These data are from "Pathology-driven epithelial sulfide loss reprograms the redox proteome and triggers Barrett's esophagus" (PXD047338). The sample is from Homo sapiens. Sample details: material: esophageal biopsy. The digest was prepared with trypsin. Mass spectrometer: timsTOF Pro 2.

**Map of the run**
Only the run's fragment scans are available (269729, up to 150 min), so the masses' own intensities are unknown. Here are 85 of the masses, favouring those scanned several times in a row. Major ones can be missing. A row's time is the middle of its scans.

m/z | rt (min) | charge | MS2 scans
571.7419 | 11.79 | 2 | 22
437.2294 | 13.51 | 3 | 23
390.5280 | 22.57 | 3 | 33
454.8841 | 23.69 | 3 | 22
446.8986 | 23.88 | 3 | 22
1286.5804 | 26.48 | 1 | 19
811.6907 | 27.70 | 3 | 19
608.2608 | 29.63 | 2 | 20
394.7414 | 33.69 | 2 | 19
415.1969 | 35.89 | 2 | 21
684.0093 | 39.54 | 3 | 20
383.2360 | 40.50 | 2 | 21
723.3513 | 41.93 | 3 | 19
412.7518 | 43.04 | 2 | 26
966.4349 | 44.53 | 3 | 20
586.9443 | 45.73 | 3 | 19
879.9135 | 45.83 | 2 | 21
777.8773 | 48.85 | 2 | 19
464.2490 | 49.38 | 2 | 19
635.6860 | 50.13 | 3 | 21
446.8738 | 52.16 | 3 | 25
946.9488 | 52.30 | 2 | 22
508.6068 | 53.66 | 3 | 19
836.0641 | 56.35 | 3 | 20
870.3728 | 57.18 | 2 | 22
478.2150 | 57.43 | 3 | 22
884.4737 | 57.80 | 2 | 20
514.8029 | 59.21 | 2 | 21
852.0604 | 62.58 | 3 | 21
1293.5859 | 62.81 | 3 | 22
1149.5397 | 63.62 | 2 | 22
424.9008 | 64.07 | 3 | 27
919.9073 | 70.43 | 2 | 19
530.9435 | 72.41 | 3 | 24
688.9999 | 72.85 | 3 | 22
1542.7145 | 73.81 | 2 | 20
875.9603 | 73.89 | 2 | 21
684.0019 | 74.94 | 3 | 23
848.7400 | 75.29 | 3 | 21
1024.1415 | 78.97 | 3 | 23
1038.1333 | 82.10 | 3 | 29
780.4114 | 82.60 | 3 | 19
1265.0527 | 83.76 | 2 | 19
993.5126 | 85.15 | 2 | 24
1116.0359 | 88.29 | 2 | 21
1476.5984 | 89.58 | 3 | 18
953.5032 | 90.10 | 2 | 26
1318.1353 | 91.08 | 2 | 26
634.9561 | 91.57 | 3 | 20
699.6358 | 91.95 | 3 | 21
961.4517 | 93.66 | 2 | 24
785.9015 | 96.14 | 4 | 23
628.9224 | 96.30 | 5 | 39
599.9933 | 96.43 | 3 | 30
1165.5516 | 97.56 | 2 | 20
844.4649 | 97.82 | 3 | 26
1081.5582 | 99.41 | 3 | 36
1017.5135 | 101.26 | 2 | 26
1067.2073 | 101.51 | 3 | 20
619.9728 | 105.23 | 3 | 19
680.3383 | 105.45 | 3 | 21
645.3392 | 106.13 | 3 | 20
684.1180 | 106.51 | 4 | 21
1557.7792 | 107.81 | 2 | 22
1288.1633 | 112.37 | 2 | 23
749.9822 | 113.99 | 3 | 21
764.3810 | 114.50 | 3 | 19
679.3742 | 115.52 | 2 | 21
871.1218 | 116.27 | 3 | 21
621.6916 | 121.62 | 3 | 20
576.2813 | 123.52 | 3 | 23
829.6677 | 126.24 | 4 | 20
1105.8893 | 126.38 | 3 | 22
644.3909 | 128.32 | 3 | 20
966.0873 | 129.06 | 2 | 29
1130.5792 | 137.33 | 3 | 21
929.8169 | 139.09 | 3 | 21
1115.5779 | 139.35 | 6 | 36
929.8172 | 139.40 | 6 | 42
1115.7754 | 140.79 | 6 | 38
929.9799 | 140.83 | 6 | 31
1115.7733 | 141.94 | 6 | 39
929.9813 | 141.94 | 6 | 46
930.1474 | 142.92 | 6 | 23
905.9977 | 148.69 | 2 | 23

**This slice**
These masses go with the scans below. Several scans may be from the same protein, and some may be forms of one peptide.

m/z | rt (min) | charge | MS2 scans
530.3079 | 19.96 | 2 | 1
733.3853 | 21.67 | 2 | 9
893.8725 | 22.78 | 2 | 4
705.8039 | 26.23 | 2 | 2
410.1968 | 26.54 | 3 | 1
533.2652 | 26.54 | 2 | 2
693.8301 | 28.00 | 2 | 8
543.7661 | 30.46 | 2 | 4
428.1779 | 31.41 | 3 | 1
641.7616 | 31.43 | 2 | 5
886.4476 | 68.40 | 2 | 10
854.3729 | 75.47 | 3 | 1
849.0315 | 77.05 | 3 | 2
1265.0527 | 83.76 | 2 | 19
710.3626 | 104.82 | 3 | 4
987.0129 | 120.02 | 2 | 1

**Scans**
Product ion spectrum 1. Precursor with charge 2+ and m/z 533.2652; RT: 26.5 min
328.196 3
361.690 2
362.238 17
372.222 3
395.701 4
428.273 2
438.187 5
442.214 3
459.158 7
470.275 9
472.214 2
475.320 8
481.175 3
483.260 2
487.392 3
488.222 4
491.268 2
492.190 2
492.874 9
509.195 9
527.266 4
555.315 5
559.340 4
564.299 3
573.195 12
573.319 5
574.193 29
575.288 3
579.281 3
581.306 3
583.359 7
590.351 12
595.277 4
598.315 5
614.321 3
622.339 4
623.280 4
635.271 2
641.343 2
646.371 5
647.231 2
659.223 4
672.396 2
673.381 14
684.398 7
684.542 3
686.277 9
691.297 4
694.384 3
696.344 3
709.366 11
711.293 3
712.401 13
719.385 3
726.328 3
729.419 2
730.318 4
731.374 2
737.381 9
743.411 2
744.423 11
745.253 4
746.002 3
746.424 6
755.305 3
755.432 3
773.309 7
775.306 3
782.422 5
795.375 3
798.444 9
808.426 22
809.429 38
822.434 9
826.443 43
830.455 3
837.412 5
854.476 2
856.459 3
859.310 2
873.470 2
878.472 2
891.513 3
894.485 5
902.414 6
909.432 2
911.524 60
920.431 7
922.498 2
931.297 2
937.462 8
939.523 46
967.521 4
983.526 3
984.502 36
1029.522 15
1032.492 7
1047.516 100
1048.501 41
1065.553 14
Top candidate: QEAM(ox)DISKK (0.90)
Source protein: 14-3-3 protein sigma (SFN, P31947)
Peak assignments: 808.426 [y7] | 362.238 [y3] | 673.381 [y6-CH4SO] | 590.351 [y5] | 573.195 [b5-H2O] | 744.423 [y7-CH4SO] | 737.381 [y6] | 686.277 [b6-H2O] | 475.320 [y4] | 937.462 [y8] | 773.309 [b7-H2O] | 459.158 [b4-NH3] | 920.431 [y8-NH3] | 573.319 [y5-NH3] | 719.385 [y6-H2O]

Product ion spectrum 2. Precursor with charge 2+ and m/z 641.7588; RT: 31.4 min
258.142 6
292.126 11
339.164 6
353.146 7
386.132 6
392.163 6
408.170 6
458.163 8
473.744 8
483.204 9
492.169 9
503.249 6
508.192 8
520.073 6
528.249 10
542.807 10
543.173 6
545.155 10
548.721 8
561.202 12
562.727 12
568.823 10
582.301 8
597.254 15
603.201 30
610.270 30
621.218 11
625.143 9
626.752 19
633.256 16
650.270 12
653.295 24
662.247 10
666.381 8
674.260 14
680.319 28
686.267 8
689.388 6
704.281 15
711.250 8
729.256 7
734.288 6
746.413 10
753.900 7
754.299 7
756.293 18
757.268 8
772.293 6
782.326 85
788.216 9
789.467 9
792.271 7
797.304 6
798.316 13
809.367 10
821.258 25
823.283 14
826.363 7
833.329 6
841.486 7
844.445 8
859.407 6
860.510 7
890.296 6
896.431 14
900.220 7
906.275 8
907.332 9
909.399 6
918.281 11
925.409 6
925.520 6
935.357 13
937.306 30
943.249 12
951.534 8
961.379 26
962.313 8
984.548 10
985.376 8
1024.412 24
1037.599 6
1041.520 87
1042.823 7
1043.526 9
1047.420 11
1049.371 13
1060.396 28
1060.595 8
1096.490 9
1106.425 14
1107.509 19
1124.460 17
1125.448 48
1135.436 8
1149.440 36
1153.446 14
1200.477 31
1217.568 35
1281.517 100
Top candidate: SAYQEAM(ox)DISK + an aluminium ion in place of three protons (+23.958 Da) (site open) (0.40)
Source protein: 14-3-3 protein sigma (SFN, P31947), if the peptide is right
Peak assignments: 961.379 [y8] | 1124.460 [y9] | 633.256 [y5] | 704.281 [y6] | 1106.425 [y9-H2O] | 1049.371 [b9] | 650.270 [b6] | 562.727 [y9^2] | 918.281 [b8-H2O] | 686.267 [y6-H2O] | 985.376 [b9-CH4SO] | 408.170 [y7-H2O^2] | 797.304 [b7] | 833.329 [y7]

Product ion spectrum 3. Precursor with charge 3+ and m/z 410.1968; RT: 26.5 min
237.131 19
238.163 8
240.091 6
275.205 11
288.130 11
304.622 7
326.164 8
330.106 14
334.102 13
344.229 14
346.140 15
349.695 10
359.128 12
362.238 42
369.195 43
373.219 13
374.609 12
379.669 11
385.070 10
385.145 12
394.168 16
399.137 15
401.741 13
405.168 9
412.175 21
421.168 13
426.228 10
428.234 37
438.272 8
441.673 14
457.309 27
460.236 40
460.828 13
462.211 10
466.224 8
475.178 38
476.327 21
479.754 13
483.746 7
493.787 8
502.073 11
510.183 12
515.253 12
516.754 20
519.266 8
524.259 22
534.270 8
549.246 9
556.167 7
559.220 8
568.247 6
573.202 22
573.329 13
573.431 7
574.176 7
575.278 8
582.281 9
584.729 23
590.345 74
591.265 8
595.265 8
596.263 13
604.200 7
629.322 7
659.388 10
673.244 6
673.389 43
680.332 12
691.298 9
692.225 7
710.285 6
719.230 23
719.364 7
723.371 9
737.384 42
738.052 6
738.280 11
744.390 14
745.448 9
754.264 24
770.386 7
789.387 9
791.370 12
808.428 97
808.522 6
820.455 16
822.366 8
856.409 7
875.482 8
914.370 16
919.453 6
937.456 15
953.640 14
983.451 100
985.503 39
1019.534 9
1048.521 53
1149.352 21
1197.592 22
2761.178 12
Compared with scan 1, this peptide measures about 163.05 Da heavier. The peaks in common include scan 1's y3, y5, y6 and y8.
Top candidate: YQEAM(ox)DISKK (0.99)
Source protein: 14-3-3 protein sigma (SFN, P31947)
Peak assignments: 590.345 [y5] | 369.195 [y6^2] | 737.384 [y6] | 362.238 [y3] | 475.178 [b4-NH3] | 457.309 [y4-H2O] | 754.264 [b6] | 524.259 [y9-H2O^2] | 937.456 [y8] | 344.229 [y3-H2O] | 334.102 [internal AM(ox)D] | 421.168 [b3] | 275.205 [y2] | 238.163 [y4^2] | 719.364 [y6-H2O] | 919.453 [y8-H2O]

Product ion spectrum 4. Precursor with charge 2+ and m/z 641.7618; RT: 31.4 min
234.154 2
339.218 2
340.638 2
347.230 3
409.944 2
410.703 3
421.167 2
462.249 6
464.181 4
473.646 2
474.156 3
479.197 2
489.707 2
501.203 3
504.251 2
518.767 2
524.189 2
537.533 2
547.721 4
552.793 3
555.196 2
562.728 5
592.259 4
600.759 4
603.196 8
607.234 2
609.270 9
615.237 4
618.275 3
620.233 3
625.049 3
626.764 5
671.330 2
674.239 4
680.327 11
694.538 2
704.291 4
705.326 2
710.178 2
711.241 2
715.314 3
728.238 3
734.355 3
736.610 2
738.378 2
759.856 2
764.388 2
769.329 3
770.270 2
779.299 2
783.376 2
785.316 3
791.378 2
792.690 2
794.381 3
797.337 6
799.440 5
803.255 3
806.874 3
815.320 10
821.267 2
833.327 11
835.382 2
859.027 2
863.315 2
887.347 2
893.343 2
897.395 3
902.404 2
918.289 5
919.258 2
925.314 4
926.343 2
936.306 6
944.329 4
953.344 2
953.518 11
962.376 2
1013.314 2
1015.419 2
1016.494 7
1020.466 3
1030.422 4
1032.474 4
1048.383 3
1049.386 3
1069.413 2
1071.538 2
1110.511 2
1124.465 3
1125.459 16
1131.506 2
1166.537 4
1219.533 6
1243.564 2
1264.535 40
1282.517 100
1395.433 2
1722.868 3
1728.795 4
Top candidate: SAYQEAM(ox)DISK + an aluminium ion in place of three protons (+23.958 Da) (site open) (0.90)
Source protein: 14-3-3 protein sigma (SFN, P31947)
Peak assignments: 1282.517 [precursor] | 833.327 [y7] | 680.327 [y6] | 815.320 [y7-H2O] | 603.196 [b5] | 936.306 [b8] | 462.249 [y4] | 562.728 [y9^2] | 918.289 [b8-H2O] | 592.259 [y5-NH3] | 674.239 [b6] | 803.255 [b7-H2O] | 347.230 [y3] | 1049.386 [b9] | 1124.465 [y9] | 769.329 [y7-CH4SO] | 821.267 [b7] | 919.258 [b8-NH3]

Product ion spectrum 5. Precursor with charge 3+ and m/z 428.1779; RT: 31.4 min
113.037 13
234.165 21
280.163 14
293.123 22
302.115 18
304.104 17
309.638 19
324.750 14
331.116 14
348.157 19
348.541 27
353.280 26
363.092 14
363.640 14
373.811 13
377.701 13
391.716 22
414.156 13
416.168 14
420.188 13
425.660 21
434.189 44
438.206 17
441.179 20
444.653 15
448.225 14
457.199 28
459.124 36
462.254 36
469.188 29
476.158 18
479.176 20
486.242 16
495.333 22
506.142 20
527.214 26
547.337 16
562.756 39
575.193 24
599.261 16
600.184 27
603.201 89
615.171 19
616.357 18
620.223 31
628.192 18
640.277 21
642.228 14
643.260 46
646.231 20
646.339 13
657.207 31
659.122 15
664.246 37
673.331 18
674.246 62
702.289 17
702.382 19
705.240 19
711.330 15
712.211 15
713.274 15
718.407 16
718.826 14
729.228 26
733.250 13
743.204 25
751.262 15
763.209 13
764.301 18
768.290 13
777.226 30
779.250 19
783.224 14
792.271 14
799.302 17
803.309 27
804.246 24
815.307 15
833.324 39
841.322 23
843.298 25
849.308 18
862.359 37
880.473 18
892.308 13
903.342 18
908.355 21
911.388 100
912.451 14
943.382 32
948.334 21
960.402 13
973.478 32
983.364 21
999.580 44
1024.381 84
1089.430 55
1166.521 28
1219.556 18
Same neutral mass and time as scan 4, whose b5, b6, y4 and y7 recur. So it is probably the same peptide, although on its own this scan gives no match.
Top candidate: unknown

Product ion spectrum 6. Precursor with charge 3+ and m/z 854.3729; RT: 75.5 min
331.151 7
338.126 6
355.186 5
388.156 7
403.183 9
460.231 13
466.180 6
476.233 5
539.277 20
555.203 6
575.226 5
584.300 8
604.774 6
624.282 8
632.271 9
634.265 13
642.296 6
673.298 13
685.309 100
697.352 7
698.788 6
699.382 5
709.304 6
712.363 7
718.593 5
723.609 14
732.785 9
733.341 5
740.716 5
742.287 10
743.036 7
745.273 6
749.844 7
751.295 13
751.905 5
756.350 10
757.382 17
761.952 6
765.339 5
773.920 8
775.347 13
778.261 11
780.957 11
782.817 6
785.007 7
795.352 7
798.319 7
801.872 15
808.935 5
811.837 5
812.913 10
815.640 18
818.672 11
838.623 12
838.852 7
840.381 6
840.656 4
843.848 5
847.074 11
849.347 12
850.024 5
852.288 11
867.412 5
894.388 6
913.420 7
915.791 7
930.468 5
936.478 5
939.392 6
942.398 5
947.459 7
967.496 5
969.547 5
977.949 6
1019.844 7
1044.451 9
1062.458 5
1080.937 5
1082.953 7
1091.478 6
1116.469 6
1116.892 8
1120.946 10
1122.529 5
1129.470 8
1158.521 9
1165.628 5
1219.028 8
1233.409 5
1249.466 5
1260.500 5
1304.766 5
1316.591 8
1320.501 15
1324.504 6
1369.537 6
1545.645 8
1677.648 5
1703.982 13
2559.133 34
Top candidate: DNLTLW(diox)TADNAGEEGGEAPQEPQS (0.40)
Source protein: 14-3-3 protein sigma (SFN, P31947), if the peptide is right
Peak assignments: 685.309 [y6] | 539.277 [b5-H2O] | 775.347 [b6] | 756.350 [y7] | 1044.451 [b9-H2O] | 1158.521 [b10-H2O] | 1545.645 [b14-NH3] | 947.459 [b8] | 331.151 [y3] | 1062.458 [b9] | 942.398 [y9]

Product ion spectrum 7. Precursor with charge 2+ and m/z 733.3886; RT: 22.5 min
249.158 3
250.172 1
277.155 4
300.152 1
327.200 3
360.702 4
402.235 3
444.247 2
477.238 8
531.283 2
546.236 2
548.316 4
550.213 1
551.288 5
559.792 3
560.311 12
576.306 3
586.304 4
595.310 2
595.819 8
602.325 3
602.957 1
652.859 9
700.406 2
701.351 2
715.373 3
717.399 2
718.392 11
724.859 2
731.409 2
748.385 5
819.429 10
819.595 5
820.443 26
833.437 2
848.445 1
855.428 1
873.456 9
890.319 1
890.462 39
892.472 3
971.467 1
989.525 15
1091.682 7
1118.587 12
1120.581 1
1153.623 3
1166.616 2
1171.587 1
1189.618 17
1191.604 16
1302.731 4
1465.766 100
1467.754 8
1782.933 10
Top candidate: YLAEVATGDDKKR (0.99)
Source protein: 14-3-3 protein sigma (SFN, P31947)
Peak assignments: 1465.766 [precursor] | 890.462 [y8] | 1189.618 [y11] | 989.525 [y9] | 1118.587 [y10] | 718.392 [y6] | 819.429 [y7] | 873.456 [y8-NH3] | 477.238 [b4] | 748.385 [b7] | 551.288 [y10-NH3^2] | 277.155 [b2] | 586.304 [y11-H2O^2] | 576.306 [b5] | 249.158 [a2] | 559.792 [y10^2] | 595.310 [y11^2] | 724.859 [precursor-NH3^2] | 701.351 [y6-NH3] | 1171.587 [y11-H2O]

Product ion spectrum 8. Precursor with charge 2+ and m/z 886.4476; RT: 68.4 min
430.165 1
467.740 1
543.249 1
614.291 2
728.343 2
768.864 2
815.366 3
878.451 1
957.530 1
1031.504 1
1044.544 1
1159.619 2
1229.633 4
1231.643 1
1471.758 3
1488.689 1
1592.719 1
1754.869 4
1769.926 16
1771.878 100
Top candidate: HYEIANSPEEAISLAK (0.90)
Source protein: 14-3-3 protein sigma (SFN, P31947)
Peak assignments: 1771.878 [precursor] | 1229.633 [y12] | 815.366 [b7] | 1471.758 [y14] | 614.291 [b5] | 768.864 [b14-H2O^2] | 728.343 [b6] | 1044.544 [y10] | 543.249 [b4] | 957.530 [y9] | 430.165 [b3]

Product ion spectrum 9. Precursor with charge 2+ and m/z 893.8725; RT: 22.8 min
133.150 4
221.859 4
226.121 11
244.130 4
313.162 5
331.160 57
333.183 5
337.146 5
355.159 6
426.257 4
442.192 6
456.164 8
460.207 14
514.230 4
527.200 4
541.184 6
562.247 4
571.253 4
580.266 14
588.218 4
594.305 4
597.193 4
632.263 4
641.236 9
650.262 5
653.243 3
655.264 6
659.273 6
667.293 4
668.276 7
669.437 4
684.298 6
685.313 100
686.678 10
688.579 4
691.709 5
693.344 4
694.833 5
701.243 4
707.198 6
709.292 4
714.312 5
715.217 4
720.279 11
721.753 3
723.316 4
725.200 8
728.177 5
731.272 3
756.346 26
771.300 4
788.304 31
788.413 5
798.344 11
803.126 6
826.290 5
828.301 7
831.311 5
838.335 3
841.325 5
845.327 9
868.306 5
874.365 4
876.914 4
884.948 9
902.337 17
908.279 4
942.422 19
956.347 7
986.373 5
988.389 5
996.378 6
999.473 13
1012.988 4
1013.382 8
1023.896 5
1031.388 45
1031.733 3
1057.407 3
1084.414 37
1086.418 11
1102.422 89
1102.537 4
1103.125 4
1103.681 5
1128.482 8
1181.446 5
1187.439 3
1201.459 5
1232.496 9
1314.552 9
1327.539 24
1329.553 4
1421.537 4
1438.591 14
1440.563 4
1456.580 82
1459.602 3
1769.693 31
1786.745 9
Top candidate: TADNAGEEGGEAPQEPQS (0.99)
Source protein: 14-3-3 protein sigma (SFN, P31947)
Peak assignments: 685.313 [y6] | 1102.422 [b12] | 1456.580 [b15] | 331.160 [y3] | 1031.388 [b11] | 1084.414 [b12-H2O] | 788.304 [b8] | 756.346 [y7] | 1327.539 [b14] | 942.422 [y9] | 902.337 [b10] | 1438.591 [b15-H2O] | 460.207 [y4] | 845.327 [b9] | 1786.745 [precursor] | 1314.552 [y13] | 1013.382 [b11-H2O] | 456.164 [b5-NH3] | 1128.482 [y11] | 828.301 [b9-NH3] | 668.276 [y6-NH3] | 659.273 [b7] | 355.159 [internal PQE] | 442.192 [y4-H2O] | 667.293 [y6-H2O]

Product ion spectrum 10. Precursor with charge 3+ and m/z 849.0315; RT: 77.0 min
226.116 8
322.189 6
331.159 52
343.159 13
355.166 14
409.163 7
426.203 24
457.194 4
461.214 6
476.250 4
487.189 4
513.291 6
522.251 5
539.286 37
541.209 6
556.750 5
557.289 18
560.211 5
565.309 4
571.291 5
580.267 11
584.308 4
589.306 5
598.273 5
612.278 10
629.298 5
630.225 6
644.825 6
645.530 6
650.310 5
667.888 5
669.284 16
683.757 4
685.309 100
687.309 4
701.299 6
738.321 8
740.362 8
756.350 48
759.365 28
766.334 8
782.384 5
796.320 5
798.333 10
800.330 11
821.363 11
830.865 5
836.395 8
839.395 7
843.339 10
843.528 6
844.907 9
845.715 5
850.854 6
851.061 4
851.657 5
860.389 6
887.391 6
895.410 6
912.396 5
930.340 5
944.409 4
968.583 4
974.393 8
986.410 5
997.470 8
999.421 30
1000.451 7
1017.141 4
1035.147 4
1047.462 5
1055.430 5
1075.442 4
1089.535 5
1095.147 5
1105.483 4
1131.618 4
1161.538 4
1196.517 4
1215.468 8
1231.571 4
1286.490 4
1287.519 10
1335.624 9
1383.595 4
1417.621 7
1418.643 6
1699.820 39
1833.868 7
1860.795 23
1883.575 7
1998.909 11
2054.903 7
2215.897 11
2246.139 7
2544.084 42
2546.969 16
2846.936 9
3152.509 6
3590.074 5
Top candidate: DNLTLW(ox)TADNAGEEGGEAPQEPQS (0.40)
Source protein: 14-3-3 protein sigma (SFN, P31947), if the peptide is right
Peak assignments: 685.309 [y6] | 331.159 [y3] | 756.350 [y7] | 539.286 [b5-H2O] | 999.421 [y10] | 759.365 [b6] | 426.203 [b4-H2O] | 1860.795 [b18] | 557.289 [b5] | 343.159 [b3] | 580.267 [internal PQEPQ] | 1417.621 [b13] | 1231.571 [b11]

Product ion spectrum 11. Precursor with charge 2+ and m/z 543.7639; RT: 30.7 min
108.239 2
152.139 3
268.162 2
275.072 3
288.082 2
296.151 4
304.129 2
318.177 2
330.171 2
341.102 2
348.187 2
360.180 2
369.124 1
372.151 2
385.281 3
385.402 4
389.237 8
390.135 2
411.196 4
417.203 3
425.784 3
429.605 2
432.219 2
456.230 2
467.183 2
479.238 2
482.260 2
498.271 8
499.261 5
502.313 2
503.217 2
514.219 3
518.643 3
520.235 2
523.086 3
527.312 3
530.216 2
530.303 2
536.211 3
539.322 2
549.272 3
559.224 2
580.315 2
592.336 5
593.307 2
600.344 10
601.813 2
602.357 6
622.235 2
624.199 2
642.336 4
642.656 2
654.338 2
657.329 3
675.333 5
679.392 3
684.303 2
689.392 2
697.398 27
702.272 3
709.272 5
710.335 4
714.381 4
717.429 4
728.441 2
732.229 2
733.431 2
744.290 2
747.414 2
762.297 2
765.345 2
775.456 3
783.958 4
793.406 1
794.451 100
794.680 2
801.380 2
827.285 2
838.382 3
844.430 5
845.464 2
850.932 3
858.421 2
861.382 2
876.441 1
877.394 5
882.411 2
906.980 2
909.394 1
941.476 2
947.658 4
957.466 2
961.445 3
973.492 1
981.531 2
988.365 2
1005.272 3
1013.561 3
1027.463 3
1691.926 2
Top candidate: EM(diox)PPTNPIR (0.90)
Source protein: 14-3-3 protein sigma (SFN, P31947)
Peak assignments: 794.451 [y7] | 697.398 [y6] | 600.344 [y5] | 275.072 [b2-H2O] | 702.272 [b6] | 679.392 [y6-H2O] | 957.466 [y8] | 479.238 [y8^2] | 390.135 [b3]

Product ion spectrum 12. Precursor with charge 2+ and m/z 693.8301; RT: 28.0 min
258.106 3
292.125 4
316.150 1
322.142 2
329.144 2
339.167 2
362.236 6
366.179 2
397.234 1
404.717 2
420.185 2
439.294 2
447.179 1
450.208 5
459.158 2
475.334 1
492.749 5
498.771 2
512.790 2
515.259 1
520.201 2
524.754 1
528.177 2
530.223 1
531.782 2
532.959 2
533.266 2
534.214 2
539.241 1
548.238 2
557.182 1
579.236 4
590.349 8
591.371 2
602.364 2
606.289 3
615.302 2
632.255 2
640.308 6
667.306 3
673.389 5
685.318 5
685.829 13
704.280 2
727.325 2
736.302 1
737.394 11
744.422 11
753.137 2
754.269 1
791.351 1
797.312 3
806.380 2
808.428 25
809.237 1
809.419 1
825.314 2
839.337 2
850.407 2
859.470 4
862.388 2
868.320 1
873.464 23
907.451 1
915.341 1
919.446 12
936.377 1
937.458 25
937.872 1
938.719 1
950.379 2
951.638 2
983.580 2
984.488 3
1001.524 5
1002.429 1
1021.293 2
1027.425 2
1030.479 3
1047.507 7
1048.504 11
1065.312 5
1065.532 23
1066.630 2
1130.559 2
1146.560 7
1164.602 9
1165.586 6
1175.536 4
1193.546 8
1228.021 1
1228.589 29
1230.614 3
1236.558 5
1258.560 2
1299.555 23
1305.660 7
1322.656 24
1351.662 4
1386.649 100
Against scan 3, this peptide measures about 158.08 Da heavier. Shared peaks include scan 3's y3, y5, y6 and y8. Moved by the same mass: that scan's b3 to 579.236 (b5 here).
Top candidate: SAYQEAM(ox)DISKK (0.99)
Source protein: 14-3-3 protein sigma (SFN, P31947)
Peak assignments: 1386.649 [precursor] | 1228.589 [y10] | 808.428 [y7] | 937.458 [y8] | 1065.532 [y9] | 873.464 [y8-CH4SO] | 919.446 [y8-H2O] | 737.394 [y6] | 1048.504 [y9-NH3] | 744.422 [y7-CH4SO] | 590.349 [y5] | 1047.507 [y9-H2O] | 362.236 [y3] | 685.318 [precursor-NH3^2] | 1001.524 [y9-CH4SO] | 673.389 [y6-CH4SO] | 579.236 [b5] | 606.289 [y10-NH3^2] | 797.312 [b7] | 533.266 [y9^2] | 322.142 [b3] | 632.255 [b6-H2O] | 404.717 [y7^2] | 329.144 [internal QEA] | 316.150 [internal DIS] | 524.754 [y9-NH3^2]

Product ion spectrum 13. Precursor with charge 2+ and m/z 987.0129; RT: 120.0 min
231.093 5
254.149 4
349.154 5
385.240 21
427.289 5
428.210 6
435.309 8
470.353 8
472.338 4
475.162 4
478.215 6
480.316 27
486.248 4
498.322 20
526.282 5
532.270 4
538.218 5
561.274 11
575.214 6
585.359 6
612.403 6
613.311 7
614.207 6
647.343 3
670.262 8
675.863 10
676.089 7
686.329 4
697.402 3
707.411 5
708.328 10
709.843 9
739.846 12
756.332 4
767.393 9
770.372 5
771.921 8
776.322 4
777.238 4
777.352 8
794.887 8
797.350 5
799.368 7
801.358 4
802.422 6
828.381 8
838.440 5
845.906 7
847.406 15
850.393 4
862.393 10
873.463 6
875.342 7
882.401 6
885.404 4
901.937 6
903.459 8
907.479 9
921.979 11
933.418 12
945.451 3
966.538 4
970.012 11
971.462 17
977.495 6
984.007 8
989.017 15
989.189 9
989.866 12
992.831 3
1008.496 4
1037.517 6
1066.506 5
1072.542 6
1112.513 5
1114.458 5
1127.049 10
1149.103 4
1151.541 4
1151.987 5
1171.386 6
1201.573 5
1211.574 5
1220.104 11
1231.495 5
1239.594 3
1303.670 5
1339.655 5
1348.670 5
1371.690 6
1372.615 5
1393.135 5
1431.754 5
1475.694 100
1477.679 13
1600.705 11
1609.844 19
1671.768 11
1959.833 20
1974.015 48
Top candidate: GLLTIPM(ox)DNTEVAQWLR (0.90)
Source protein: Golgi-specific brefeldin A-resistance guanine nucleotide exchange factor 1 (GBF1, Q92538)
Peak assignments: 1475.694 [y12] | 480.316 [b5-H2O] | 385.240 [b4] | 498.322 [b5] | 907.479 [b9-CH4SO] | 794.887 [y13^2] | 428.210 [internal EVAQ] | 1072.542 [b10] | 1371.690 [b13] | 575.214 [internal PM(ox)DNT] | 1201.573 [b11]

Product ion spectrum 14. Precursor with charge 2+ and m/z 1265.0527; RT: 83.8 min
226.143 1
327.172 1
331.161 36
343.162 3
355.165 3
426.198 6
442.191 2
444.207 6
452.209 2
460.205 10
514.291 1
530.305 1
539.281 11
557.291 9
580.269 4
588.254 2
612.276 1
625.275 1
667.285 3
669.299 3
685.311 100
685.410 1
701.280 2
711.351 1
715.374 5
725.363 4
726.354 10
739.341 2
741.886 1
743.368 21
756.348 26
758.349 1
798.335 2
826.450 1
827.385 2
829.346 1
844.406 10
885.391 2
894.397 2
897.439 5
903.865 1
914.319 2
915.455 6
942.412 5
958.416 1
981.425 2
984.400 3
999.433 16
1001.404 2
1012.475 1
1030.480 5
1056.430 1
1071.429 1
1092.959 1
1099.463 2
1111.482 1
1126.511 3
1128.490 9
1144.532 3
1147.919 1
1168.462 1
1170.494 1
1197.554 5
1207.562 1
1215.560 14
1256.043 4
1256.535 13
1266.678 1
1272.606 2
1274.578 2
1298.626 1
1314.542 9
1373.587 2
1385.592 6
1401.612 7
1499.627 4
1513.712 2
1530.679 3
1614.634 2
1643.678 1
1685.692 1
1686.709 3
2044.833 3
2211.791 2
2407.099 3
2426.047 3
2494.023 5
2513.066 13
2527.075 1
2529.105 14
Relative to scan 9, this peptide measures about 742.36 Da heavier. Recurring here: that scan's y3, y4, y6, y7, y9, y11 and y13. Shifted by that mass: that scan's b7 to 1401.612 (b13 here), b8 to 1530.679 (b14 here).
Top candidate: DNLTLWTADNAGEEGGEAPQEPQS (0.99)
Source protein: 14-3-3 protein sigma (SFN, P31947)
Peak assignments: 685.311 [y6] | 331.161 [y3] | 756.348 [y7] | 743.368 [b6] | 999.433 [y10] | 1215.560 [b11] | 2529.105 [precursor] | 1256.535 [precursor-NH3^2] | 539.281 [b5-H2O] | 844.406 [b7] | 460.205 [y4] | 726.354 [b6-NH3] | 1128.490 [y11] | 1314.542 [y13] | 557.291 [b5] | 1401.612 [b13] | 915.455 [b8] | 444.207 [b4] | 426.198 [b4-H2O] | 1385.592 [y14] | 897.439 [b8-H2O] | 715.374 [a6] | 1030.480 [b9] | 942.412 [y9] | 1197.554 [b11-H2O] | 725.363 [b6-H2O] | 580.269 [internal PQEPQ] | 1499.627 [y15] | 1256.043 [precursor-H2O^2] | 343.162 [b3] | 1126.511 [b10-H2O] | 1530.679 [b14] | 1144.532 [b10] | 885.391 [y8] | 827.385 [b7-NH3] | 1272.606 [b12] | 1614.634 [y16] | 981.425 [y10-H2O] | 442.191 [y4-H2O] | 588.254 [y5] | 452.209 [internal PQEP] | 1012.475 [b9-H2O] | 1685.692 [y17]

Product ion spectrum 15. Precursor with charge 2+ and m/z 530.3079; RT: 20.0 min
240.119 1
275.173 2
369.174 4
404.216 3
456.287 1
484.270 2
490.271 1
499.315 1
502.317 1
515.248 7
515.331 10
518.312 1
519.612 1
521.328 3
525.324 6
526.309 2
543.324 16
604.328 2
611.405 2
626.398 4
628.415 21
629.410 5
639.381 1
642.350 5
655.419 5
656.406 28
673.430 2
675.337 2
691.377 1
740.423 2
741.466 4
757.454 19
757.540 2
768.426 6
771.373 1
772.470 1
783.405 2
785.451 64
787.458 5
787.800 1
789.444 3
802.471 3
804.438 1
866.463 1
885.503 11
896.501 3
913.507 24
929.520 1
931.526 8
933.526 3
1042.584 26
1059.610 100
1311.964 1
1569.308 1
Top candidate: RVLSSIEQK (0.50); RVISSIEQK (0.50)
Mass alone cannot separate the I and L versions.
Source protein: 14-3-3 protein sigma (SFN, P31947) (or a close relative)
Peak assignments for the leading candidate: 1059.610 [precursor] | 785.451 [b7] | 656.406 [b6] | 913.507 [b8] | 628.415 [a6] | 757.454 [a7] | 543.324 [b5] | 885.503 [y8-H2O] | 515.331 [a5] | 768.426 [b7-NH3] | 404.216 [y3] | 275.173 [y2] | 604.328 [y5] | 804.438 [y7] | 639.381 [b6-NH3] | 456.287 [b4]

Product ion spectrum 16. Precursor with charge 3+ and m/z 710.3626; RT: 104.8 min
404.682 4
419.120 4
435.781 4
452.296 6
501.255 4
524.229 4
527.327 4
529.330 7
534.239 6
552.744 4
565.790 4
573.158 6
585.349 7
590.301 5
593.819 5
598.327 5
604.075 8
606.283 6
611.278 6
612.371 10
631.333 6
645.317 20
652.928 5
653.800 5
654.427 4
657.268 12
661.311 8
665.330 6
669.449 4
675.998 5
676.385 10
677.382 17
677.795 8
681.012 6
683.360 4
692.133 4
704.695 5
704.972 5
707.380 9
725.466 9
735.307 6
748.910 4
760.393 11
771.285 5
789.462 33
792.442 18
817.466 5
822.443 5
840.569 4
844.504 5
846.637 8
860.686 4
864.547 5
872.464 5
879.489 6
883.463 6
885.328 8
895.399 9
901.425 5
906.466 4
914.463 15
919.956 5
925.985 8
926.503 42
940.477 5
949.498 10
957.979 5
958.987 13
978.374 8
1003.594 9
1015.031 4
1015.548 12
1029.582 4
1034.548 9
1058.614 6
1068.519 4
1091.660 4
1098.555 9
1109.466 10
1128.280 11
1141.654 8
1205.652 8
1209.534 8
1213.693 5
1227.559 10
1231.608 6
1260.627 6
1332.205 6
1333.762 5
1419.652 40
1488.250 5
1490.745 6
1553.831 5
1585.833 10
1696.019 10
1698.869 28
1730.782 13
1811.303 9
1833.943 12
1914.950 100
Top candidate: TLSEDSYKDSTLIM(ox)QLLR (0.99)
Source protein: 14-3-3 protein sigma (SFN, P31947)
Peak assignments: 1914.950 [y16] | 789.462 [y6] | 1698.869 [y14] | 792.442 [y13^2] | 914.463 [y15^2] | 1227.559 [b11] | 1109.466 [b10-NH3] | 676.385 [y5] | 1003.594 [y8] | 725.466 [y6-CH4SO] | 1209.534 [b11-H2O] | 1205.652 [y10] | 1141.654 [y10-CH4SO] | 925.985 [y16-CH4SO^2] | 704.695 [precursor-NH3^3] | 1333.762 [y11] | 957.979 [y16^2] | 748.910 [y12^2]

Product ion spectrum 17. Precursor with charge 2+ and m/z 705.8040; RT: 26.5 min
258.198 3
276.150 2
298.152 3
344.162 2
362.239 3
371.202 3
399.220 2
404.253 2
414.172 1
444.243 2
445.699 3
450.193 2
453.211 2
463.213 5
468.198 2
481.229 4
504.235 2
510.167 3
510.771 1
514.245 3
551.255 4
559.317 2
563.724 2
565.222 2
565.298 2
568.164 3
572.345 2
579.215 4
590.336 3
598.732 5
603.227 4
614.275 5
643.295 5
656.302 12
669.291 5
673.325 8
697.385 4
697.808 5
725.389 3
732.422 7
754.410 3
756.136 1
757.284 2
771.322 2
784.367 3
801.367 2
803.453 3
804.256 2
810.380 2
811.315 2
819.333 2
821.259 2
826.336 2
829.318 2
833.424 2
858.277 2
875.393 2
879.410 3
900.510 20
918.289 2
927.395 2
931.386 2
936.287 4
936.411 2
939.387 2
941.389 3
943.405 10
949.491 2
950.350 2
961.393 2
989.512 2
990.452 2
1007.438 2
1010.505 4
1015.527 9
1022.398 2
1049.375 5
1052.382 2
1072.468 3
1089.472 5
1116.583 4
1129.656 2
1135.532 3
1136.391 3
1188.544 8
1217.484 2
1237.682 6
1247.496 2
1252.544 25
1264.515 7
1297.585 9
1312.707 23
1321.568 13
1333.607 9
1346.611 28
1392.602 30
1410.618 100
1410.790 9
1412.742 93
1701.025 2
Top candidate: SAYQEAM(ox)DISKK with an aluminium ion in place of three protons (+23.958 Da); the site is not settled (0.40)
Source protein: 14-3-3 protein sigma (SFN, P31947), if the peptide is right
Peak assignments: 1252.544 [y10] | 943.405 [y8-H2O] | 1188.544 [y10-CH4SO] | 1264.515 [b11] | 1089.472 [y9] | 1049.375 [b9] | 936.287 [b8] | 362.239 [y3] | 590.336 [y5] | 1072.468 [y9-NH3] | 1136.391 [b10] | 450.193 [b4] | 1247.496 [b11-NH3] | 572.345 [y5-H2O] | 821.259 [b7] | 804.256 [b7-NH3] | 918.289 [b8-H2O]

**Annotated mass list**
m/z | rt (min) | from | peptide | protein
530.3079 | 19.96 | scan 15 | RVLSSIEQK (I or L uncertain) | SFN (or a close relative)
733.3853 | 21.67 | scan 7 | YLAEVATGDDKKR | SFN
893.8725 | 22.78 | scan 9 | TADNAGEEGGEAPQEPQS | SFN
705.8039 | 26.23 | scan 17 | SAYQEAM(ox)DISKK + an aluminium ion in place of three protons (+23.958 Da) (site open) (only a guess) | SFN, if the peptide is right
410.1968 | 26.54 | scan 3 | YQEAM(ox)DISKK | SFN
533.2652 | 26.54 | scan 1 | QEAM(ox)DISKK | SFN
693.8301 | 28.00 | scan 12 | SAYQEAM(ox)DISKK | SFN
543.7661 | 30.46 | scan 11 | EM(diox)PPTNPIR | SFN
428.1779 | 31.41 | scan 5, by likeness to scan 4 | SAYQEAM(ox)DISK, carrying an aluminium ion in place of three protons (+23.958 Da) at an undetermined site | SFN
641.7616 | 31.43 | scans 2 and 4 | SAYQEAM(ox)DISK, carrying an aluminium ion in place of three protons (+23.958 Da) at an undetermined site | SFN
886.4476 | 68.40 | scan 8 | HYEIANSPEEAISLAK | SFN
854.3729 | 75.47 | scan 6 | DNLTLW(diox)TADNAGEEGGEAPQEPQS (only a guess) | SFN, if the peptide is right
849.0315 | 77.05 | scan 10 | DNLTLW(ox)TADNAGEEGGEAPQEPQS (only a guess) | SFN, if the peptide is right
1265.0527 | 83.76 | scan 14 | DNLTLWTADNAGEEGGEAPQEPQS | SFN
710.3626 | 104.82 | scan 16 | TLSEDSYKDSTLIM(ox)QLLR | SFN
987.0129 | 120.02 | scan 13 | GLLTIPM(ox)DNTEVAQWLR | GBF1

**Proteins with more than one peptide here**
- Scans 1, 3, 4, 7, 8, 9, 11, 12, 14, 15 and 16: 11 peptides of 14-3-3 protein sigma (SFN, P31947). These scans cover residues 60-68, 130-142, 149-169, 180-195 and 207-248 of its 248 residues. 1 of the peptides could also come from a close relative. Scans 2, 6, 10 and 17 may belong here too.